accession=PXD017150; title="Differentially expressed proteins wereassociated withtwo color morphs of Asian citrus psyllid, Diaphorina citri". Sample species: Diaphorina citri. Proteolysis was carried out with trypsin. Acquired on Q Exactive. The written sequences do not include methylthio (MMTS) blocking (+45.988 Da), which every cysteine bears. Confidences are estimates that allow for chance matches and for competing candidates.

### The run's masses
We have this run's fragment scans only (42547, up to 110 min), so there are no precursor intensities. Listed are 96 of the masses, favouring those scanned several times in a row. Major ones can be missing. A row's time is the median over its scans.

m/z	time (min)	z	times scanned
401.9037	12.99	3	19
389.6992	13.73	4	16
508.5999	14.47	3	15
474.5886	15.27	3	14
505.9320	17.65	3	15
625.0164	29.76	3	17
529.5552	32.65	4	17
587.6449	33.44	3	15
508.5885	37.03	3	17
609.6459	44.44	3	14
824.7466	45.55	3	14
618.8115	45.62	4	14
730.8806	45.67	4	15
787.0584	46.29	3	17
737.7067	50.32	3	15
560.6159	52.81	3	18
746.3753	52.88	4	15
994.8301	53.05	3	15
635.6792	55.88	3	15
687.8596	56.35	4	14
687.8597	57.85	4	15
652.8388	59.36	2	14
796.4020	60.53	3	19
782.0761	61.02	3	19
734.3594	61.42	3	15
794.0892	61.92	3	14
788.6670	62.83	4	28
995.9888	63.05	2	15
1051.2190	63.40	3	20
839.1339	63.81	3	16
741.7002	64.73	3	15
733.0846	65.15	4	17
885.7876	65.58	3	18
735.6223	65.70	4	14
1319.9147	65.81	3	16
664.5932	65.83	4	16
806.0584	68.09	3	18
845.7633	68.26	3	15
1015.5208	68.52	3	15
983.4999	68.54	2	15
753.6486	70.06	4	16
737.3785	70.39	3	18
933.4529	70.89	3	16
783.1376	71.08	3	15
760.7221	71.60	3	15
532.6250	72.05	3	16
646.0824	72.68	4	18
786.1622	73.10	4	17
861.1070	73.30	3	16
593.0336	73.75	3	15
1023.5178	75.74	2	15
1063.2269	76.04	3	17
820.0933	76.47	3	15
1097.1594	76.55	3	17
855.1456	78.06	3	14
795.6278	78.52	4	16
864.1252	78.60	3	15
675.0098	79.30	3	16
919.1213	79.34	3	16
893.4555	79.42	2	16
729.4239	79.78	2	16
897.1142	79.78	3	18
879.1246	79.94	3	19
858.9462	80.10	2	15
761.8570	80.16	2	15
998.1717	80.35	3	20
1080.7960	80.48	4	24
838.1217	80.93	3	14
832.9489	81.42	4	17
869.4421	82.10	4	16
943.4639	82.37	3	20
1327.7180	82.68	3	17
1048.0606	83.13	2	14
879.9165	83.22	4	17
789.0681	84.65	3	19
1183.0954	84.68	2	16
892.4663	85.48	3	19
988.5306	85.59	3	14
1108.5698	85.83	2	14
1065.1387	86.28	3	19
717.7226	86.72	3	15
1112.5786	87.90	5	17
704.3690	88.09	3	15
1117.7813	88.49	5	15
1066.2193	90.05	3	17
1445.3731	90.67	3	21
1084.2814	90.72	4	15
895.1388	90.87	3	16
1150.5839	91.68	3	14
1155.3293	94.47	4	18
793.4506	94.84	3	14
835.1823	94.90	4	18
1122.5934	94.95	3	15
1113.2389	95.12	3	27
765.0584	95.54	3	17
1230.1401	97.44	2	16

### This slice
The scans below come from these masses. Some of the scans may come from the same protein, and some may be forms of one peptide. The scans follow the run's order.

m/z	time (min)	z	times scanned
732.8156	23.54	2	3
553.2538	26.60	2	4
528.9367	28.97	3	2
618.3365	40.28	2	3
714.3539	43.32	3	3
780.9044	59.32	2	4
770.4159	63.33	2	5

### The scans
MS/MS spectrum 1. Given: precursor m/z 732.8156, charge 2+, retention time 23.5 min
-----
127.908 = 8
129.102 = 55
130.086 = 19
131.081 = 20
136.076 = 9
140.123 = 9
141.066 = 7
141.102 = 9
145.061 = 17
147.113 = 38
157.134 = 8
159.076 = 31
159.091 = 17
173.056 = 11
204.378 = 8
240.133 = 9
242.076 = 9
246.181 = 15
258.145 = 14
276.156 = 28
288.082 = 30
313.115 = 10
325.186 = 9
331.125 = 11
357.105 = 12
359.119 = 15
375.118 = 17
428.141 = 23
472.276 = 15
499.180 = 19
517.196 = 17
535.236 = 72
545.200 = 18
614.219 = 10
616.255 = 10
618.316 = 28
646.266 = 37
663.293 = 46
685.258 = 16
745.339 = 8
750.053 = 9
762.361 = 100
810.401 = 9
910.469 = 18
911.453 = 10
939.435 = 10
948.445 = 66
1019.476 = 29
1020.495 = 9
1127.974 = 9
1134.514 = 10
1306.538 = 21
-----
Fragment annotation:
y1: 147.113
y2: 276.156
y5: 535.236
y6: 663.293
y7: 762.361
y8: 948.445
y9: 1019.476
y10: 1134.514
y12: 1306.538
b2: 159.076
b4: 331.125
b6: 517.196
y1-H2O: 129.102
y1-NH3: 130.086
y2-H2O: 258.145
y6-NH3: 646.266
y7-NH3: 745.339
b2-H2O: 141.066
b4-H2O: 313.115
b5-H2O: 428.141
b6-H2O: 499.180
b7-H2O: 685.258
a2: 131.081
internal GS: 145.061
internal N[+0.9840]G: 173.056
internal N[+0.9840]GD: 288.082
internal N[+0.9840]GDA: 359.119
internal SN[+0.9840]GD: 375.118
imm W: 159.091
Candidate: ASN[+0.9840]GDAWVQGSDEK [high, 98%]
From: Heat shock 70 kDa protein cognate 5 isoform X1 (LOC103513529, A0A1S4EGT6)

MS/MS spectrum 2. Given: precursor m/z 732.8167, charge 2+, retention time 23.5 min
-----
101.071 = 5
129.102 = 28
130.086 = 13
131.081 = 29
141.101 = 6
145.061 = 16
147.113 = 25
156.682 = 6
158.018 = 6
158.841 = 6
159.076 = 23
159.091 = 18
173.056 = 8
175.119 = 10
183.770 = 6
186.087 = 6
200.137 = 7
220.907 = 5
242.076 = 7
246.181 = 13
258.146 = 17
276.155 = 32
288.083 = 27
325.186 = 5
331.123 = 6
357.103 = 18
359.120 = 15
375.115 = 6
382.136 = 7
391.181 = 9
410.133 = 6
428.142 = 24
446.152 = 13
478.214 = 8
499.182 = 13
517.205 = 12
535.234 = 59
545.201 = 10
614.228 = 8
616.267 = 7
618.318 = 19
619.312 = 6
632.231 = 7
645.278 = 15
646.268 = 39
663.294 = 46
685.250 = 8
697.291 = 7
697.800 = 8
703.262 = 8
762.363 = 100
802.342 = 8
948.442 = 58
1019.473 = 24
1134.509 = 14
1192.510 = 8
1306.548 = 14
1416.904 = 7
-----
The same precursor as scan 1 and at about the same time. Recurring here: scan 1's y2, y5, y6, y7, y8, y9, y10 and y12.
Fragment annotation:
y1: 147.113
y2: 276.155
y3: 391.181
y4: 478.214
y5: 535.234
y6: 663.294
y7: 762.363
y8: 948.442
y9: 1019.473
y10: 1134.509
y12: 1306.548
y13^2: 697.291
b2: 159.076
b4: 331.123
b5: 446.152
b7: 703.262
b8: 802.342
y1-H2O: 129.102
y1-NH3: 130.086
y2-H2O: 258.146
y6-H2O: 645.278
y6-NH3: 646.268
b5-H2O: 428.142
b6-H2O: 499.182
b7-H2O: 685.250
a2: 131.081
internal GS: 145.061
internal N[+0.9840]G: 173.056
internal QG: 186.087
internal N[+0.9840]GD: 288.083
internal N[+0.9840]GDA: 359.120
internal SN[+0.9840]GD: 375.115
imm Q: 101.071
imm W: 159.091
Candidate: ASN[+0.9840]GDAWVQGSDEK [medium, 80%]
From: Heat shock 70 kDa protein cognate 5 isoform X1 (LOC103513529, A0A1S4EGT6), if the peptide is right

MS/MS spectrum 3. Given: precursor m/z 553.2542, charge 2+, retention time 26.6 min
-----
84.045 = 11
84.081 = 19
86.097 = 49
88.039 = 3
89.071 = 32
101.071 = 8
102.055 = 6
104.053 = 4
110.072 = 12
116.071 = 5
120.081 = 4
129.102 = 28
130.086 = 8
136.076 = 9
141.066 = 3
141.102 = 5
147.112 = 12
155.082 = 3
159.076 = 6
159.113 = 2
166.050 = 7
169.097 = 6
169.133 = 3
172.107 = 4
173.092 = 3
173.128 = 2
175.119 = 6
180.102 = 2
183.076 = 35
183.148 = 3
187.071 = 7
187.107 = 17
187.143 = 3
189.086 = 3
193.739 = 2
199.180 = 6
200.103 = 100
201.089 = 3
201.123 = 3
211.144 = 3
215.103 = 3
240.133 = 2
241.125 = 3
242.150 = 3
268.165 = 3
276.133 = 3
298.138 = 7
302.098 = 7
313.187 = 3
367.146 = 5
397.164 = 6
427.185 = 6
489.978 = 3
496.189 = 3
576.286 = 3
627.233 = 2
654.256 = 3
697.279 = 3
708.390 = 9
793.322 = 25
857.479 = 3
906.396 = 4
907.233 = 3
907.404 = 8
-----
Fragment annotation:
y1: 147.112
y3: 367.146
y4: 496.189
y7: 793.322
y7^2: 397.164
y8: 906.396
b2: 200.103
b3: 313.187
y1-H2O: 129.102
y1-NH3: 130.086
y2-NH3: 201.123
b2-NH3: 183.076
a2: 172.107
internal PA-CO: 141.102
internal PA: 169.097
internal AE-CO: 173.092
internal LP-CO: 183.148
internal AE: 201.089
internal LP: 211.144
internal QL: 242.150
internal PAE: 298.138
internal PAEE: 427.185
imm E-H2O: 84.045
imm K-NH3: 84.081
imm L/I: 86.097
imm Q: 101.071
imm E: 102.055
Candidate: AQLPAEECAK [high, 99%]
From: Heat shock 70 kDa protein cognate 5 isoform X1 (LOC103513529, A0A1S4EGT6)

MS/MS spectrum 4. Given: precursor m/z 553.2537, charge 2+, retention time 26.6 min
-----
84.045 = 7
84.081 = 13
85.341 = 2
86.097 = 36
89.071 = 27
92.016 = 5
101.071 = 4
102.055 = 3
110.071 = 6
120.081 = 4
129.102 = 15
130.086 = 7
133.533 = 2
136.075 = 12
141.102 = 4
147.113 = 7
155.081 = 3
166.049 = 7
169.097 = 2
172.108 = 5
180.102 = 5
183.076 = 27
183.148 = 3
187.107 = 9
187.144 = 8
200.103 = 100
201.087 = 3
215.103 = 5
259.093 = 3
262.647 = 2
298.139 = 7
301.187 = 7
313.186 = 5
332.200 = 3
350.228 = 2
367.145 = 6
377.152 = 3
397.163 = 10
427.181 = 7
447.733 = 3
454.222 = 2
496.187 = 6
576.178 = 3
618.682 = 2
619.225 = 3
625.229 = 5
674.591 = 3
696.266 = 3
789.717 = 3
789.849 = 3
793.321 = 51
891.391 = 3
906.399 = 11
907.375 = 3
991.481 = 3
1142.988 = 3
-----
The same precursor as scan 3 and at about the same time. Shared peaks include scan 3's b2, b3, y1, y3, y4, y7, y7^2 and y8.
Fragment annotation:
y1: 147.113
y3: 367.145
y4: 496.187
y5: 625.229
y6: 696.266
y7: 793.321
y7^2: 397.163
y8: 906.399
b2: 200.103
b3: 313.186
y1-H2O: 129.102
y1-NH3: 130.086
b2-NH3: 183.076
a2: 172.108
internal PA-CO: 141.102
internal PA: 169.097
internal AE: 201.087
internal EE: 259.093
internal PAE: 298.139
internal PAEE: 427.181
internal PAEEC: 576.178
imm E-H2O: 84.045
imm K-NH3: 84.081
imm L/I: 86.097
imm Q: 101.071
imm E: 102.055
Candidate: AQLPAEECAK [high, 99%]
From: Heat shock 70 kDa protein cognate 5 isoform X1 (LOC103513529, A0A1S4EGT6)

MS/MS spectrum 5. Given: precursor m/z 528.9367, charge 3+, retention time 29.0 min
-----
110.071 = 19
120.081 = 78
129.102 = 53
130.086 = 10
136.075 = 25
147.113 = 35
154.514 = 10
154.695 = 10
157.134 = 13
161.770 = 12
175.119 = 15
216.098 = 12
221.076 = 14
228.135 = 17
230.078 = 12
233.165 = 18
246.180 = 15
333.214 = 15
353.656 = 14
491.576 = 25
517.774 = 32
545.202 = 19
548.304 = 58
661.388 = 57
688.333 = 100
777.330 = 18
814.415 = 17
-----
Fragment annotation:
y1: 147.113
y2: 246.180
y3: 333.214
y5: 548.304
y6: 661.388
b6^2: 353.656
b7: 777.330
y1-H2O: 129.102
y1-NH3: 130.086
internal NT: 216.098
internal LN: 228.135
imm F: 120.081
Candidate: MKETSEAFLNTSVK [high, 99%]
From: Heat shock 70 kDa protein cognate 5 isoform X1 (LOC103513529, A0A1S4EGT6)

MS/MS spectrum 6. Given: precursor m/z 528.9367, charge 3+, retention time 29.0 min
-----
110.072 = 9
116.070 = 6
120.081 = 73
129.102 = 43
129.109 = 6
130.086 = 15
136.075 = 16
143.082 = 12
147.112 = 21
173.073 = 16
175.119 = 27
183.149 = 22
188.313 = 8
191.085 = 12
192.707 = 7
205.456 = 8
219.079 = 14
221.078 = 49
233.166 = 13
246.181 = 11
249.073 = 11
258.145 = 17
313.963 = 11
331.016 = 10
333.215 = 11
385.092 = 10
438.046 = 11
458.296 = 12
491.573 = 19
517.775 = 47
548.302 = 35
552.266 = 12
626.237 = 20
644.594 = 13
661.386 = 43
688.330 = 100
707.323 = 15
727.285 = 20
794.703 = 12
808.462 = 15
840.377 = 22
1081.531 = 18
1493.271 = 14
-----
Same precursor as scan 5 and at about the same time. The peaks in common include that scan's y1, y2, y3, y5 and y6.
Fragment annotation:
y1: 147.112
y2: 246.181
y3: 333.215
y5: 548.302
y6: 661.386
y7: 808.462
y1-H2O: 129.102
y1-NH3: 130.086
imm F: 120.081
Candidate: MKETSEAFLNTSVK [fairly high, 90%]
From: Heat shock 70 kDa protein cognate 5 isoform X1 (LOC103513529, A0A1S4EGT6)

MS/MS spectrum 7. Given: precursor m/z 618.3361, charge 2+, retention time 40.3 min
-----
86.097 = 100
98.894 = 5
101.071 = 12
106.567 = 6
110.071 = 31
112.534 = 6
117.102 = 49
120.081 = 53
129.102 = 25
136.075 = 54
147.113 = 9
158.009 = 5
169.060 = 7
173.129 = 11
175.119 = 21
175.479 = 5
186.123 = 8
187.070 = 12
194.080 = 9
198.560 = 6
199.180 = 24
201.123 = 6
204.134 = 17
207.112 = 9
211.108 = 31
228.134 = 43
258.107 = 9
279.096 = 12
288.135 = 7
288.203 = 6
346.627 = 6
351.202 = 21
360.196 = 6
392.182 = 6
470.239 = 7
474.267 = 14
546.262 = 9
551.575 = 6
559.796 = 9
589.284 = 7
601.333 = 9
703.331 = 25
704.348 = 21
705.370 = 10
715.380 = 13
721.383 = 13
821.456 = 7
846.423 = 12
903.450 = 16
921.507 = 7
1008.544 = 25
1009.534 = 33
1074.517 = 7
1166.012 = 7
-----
Fragment annotation:
y1: 147.113
y2: 204.134
y3: 351.202
y6: 721.383
y8: 921.507
b2: 228.134
y1-H2O: 129.102
y2-H2O: 186.123
y10-H2O^2: 559.796
b2-NH3: 211.108
imm L/I: 86.097
imm Q: 101.071
imm F: 120.081
Candidate: VQSTVQEIFGK [high, 99%]
From: Heat shock 70 kDa protein cognate 5 isoform X1 (LOC103513529, A0A1S4EGT6)

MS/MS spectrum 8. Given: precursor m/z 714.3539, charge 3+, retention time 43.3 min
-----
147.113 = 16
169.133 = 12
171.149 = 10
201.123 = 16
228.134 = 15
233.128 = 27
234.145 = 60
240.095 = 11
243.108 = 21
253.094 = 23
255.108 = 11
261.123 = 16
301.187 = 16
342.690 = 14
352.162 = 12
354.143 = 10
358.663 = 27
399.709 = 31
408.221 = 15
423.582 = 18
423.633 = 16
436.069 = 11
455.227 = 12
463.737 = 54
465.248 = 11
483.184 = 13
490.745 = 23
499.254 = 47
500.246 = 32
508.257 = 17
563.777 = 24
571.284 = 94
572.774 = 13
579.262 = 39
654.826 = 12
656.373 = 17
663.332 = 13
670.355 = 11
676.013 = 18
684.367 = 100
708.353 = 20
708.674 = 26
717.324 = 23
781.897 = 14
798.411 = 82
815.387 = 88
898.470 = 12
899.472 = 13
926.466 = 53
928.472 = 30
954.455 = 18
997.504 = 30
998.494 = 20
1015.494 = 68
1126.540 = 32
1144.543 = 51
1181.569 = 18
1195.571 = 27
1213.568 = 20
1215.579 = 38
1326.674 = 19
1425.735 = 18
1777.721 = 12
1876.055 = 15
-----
Fragment annotation:
y1: 147.113
y2: 234.145
y5: 579.262
y6^2: 358.663
y7: 815.387
y8: 928.472
y9: 1015.494
y9^2: 508.257
y10: 1144.543
y10^2: 572.774
y11: 1215.579
y18^3: 676.013
b4: 500.246
b5: 571.284
b6: 684.367
b6^2: 342.690
b7: 798.411
b7^2: 399.709
b8: 926.466
b8^2: 463.737
b9: 997.504
b9^2: 499.254
b10: 1126.540
b10^2: 563.777
b11: 1213.568
b12: 1326.674
b13: 1425.735
b14^2: 781.897
b17^2: 954.455
b2-NH3: 255.108
b8-NH3^2: 455.227
b9-NH3^2: 490.745
b11-H2O: 1195.571
b12-H2O^2: 654.826
a6: 656.373
a8: 898.470
prec-H2O^3: 708.353
prec-NH3^3: 708.674
internal SI: 201.123
internal LN: 228.134
internal NQ: 243.108
internal HD: 253.094
internal VHD: 352.162
internal HDT: 354.143
internal IVHD: 465.248
internal HDTE: 483.184
a8 M+1: 899.472
Candidate: DRVEALNQAESIVHDTESK [high, 99%]
From: Heat shock 70 kDa protein cognate 5 isoform X1 (LOC103513529, A0A1S4EGT6)

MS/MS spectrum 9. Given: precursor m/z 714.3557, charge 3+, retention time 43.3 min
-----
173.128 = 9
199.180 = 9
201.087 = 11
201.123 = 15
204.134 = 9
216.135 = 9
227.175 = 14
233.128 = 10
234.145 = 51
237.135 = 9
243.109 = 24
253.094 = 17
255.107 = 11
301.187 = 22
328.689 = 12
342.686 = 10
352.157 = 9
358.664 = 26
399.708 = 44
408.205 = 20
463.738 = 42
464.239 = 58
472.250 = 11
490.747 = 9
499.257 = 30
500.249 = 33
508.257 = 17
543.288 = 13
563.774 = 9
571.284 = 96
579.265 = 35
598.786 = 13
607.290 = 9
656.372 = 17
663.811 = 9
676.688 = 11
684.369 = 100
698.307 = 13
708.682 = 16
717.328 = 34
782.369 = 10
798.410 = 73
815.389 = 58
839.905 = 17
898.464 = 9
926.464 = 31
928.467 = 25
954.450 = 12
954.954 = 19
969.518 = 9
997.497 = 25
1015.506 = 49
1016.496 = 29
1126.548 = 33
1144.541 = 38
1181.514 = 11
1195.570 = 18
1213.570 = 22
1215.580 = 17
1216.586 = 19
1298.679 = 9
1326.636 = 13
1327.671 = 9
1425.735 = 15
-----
The same precursor as scan 8 and at about the same time. The peaks in common include scan 8's y5, y6^2, y7, y8, y9, y9^2, y10 and y11.
Fragment annotation:
y2: 234.145
y4: 464.239
y5: 579.265
y6^2: 358.664
y7: 815.389
y7^2: 408.205
y8: 928.467
y9: 1015.506
y9^2: 508.257
y10: 1144.541
y11: 1215.580
b4: 500.249
b5: 571.284
b6: 684.369
b6^2: 342.686
b7: 798.410
b7^2: 399.708
b8: 926.464
b8^2: 463.738
b9: 997.497
b9^2: 499.257
b10: 1126.548
b10^2: 563.774
b11: 1213.570
b11^2: 607.290
b13: 1425.735
b17^2: 954.450
y2-H2O: 216.135
y6-H2O: 698.307
y12-NH3: 1326.636
y12-NH3^2: 663.811
b2-NH3: 255.107
b9-NH3^2: 490.747
b11-H2O: 1195.570
b11-NH3^2: 598.786
a4: 472.250
a5: 543.288
a6: 656.372
prec-NH3^3: 708.682
internal SI-CO: 173.128
internal EA: 201.087
internal SI: 201.123
internal VH: 237.135
internal NQ: 243.109
internal HD: 253.094
b17^2 M+1: 954.954
y11 M+1: 1216.586
Candidate: DRVEALNQAESIVHDTESK [high, 99%]
From: Heat shock 70 kDa protein cognate 5 isoform X1 (LOC103513529, A0A1S4EGT6)

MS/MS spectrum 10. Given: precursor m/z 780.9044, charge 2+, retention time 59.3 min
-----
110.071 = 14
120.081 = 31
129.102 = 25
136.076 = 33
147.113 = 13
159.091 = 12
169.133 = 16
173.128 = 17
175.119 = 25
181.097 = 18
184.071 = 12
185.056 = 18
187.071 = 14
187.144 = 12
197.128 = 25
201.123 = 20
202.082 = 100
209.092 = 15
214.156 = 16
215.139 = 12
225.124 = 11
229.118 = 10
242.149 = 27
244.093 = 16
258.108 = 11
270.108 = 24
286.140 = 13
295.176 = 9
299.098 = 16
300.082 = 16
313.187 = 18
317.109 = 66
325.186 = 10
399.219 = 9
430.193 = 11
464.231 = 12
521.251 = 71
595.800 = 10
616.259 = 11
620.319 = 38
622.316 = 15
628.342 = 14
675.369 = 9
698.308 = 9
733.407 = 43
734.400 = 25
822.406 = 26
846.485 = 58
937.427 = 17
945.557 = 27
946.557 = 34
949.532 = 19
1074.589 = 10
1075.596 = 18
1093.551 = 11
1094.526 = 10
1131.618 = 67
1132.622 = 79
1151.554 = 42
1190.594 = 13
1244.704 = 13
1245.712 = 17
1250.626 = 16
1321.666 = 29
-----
Fragment annotation:
y1: 175.119
y4: 464.231
y5: 521.251
y6: 620.319
y7: 733.407
y8: 846.485
y9: 945.557
y10: 1074.589
y11: 1131.618
y12: 1244.704
b2: 202.082
b3: 317.109
b4: 430.193
b6: 616.259
b2-H2O: 184.071
b2-NH3: 185.056
b3-H2O: 299.098
b3-NH3: 300.082
internal GE: 187.071
internal DI-CO: 201.123
internal DI: 229.118
internal DIG: 286.140
y11 M+1: 1132.622
y12 M+1: 1245.712
Candidate: NSDIGEVLLVGGMTR [high, 99%]
From: Heat shock 70 kDa protein cognate 5 isoform X1 (LOC103513529, A0A1S4EGT6)

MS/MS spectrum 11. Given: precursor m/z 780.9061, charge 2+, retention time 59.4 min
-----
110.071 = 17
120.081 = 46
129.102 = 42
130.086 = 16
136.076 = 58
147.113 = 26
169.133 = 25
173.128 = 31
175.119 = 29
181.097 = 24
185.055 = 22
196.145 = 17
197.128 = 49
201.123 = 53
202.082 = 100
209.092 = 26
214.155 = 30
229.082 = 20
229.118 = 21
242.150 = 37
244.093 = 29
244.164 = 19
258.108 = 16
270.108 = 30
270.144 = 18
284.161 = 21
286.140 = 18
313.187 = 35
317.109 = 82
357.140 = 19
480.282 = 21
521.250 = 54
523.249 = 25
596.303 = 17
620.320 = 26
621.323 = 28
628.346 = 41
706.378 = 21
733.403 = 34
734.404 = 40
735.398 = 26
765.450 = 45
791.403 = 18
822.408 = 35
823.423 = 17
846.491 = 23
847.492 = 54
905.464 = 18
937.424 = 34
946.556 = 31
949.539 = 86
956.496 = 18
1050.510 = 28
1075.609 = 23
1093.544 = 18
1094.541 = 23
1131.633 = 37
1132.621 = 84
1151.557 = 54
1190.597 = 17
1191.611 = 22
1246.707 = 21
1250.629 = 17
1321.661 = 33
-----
The same precursor as scan 10 and at about the same time. Shared peaks include scan 10's b2, b3, y1, y5, y6, y7, y8 and y11.
Fragment annotation:
y1: 175.119
y5: 521.250
y6: 620.320
y7: 733.403
y8: 846.491
y11: 1131.633
b2: 202.082
b3: 317.109
b2-NH3: 185.055
Candidate: NSDIGEVLLVGGMTR [high, 99%]
From: Heat shock 70 kDa protein cognate 5 isoform X1 (LOC103513529, A0A1S4EGT6)

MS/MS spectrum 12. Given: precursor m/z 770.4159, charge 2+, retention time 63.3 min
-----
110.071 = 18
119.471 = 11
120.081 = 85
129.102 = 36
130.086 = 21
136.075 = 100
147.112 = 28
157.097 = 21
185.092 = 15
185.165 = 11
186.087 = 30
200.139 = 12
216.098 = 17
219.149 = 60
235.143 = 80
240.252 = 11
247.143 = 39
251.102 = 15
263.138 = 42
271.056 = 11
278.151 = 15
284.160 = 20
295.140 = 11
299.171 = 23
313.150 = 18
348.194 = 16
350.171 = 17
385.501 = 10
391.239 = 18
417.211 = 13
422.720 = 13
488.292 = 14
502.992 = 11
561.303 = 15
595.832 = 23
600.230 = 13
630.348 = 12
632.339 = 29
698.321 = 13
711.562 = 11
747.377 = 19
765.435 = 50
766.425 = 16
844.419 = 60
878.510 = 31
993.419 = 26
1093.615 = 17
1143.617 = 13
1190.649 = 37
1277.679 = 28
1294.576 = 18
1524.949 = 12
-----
Fragment annotation:
y1: 147.112
y2: 278.151
y3: 391.239
y7: 765.435
y8: 878.510
y10: 1093.615
y11: 1190.649
y11^2: 595.832
y12: 1277.679
b2: 263.138
b3: 350.171
y1-H2O: 129.102
y1-NH3: 130.086
y12-H2O^2: 630.348
a2: 235.143
internal SP-CO: 157.097
internal SP: 185.092
internal SQ: 216.098
internal FV-CO: 219.149
internal FV: 247.143
internal YS: 251.102
internal PSQ-H2O: 295.140
internal QIG: 299.171
internal PSQ: 313.150
imm F: 120.081
imm Y: 136.075
Candidate: VYSPSQIGAFVLMK [high, 99%]
From: Heat shock 70 kDa protein cognate 5 isoform X1 (LOC103513529, A0A1S4EGT6)

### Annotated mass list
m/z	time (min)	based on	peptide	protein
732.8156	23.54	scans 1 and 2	ASN[+0.9840]GDAWVQGSDEK	Heat shock 70 kDa protein cognate 5 isoform X1 (A0A1S4EGT6)
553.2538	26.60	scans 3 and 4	AQLPAEECAK	Heat shock 70 kDa protein cognate 5 isoform X1 (A0A1S4EGT6)
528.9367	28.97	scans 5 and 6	MKETSEAFLNTSVK	Heat shock 70 kDa protein cognate 5 isoform X1 (A0A1S4EGT6)
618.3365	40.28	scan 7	VQSTVQEIFGK	Heat shock 70 kDa protein cognate 5 isoform X1 (A0A1S4EGT6)
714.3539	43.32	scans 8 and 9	DRVEALNQAESIVHDTESK	Heat shock 70 kDa protein cognate 5 isoform X1 (A0A1S4EGT6)
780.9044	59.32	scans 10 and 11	NSDIGEVLLVGGMTR	Heat shock 70 kDa protein cognate 5 isoform X1 (A0A1S4EGT6)
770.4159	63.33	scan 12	VYSPSQIGAFVLMK	Heat shock 70 kDa protein cognate 5 isoform X1 (A0A1S4EGT6)

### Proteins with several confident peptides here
- Scans 1, 3, 4, 5, 6, 7, 8, 9, 10, 11 and 12: 7 peptides of Heat shock 70 kDa protein cognate 5 isoform X1 (LOC103513529, A0A1S4EGT6). These scans cover residues 151-192, 382-396, 400-410, 582-600 and 606-615 of its 692 residues. Scan 2 may belong here too.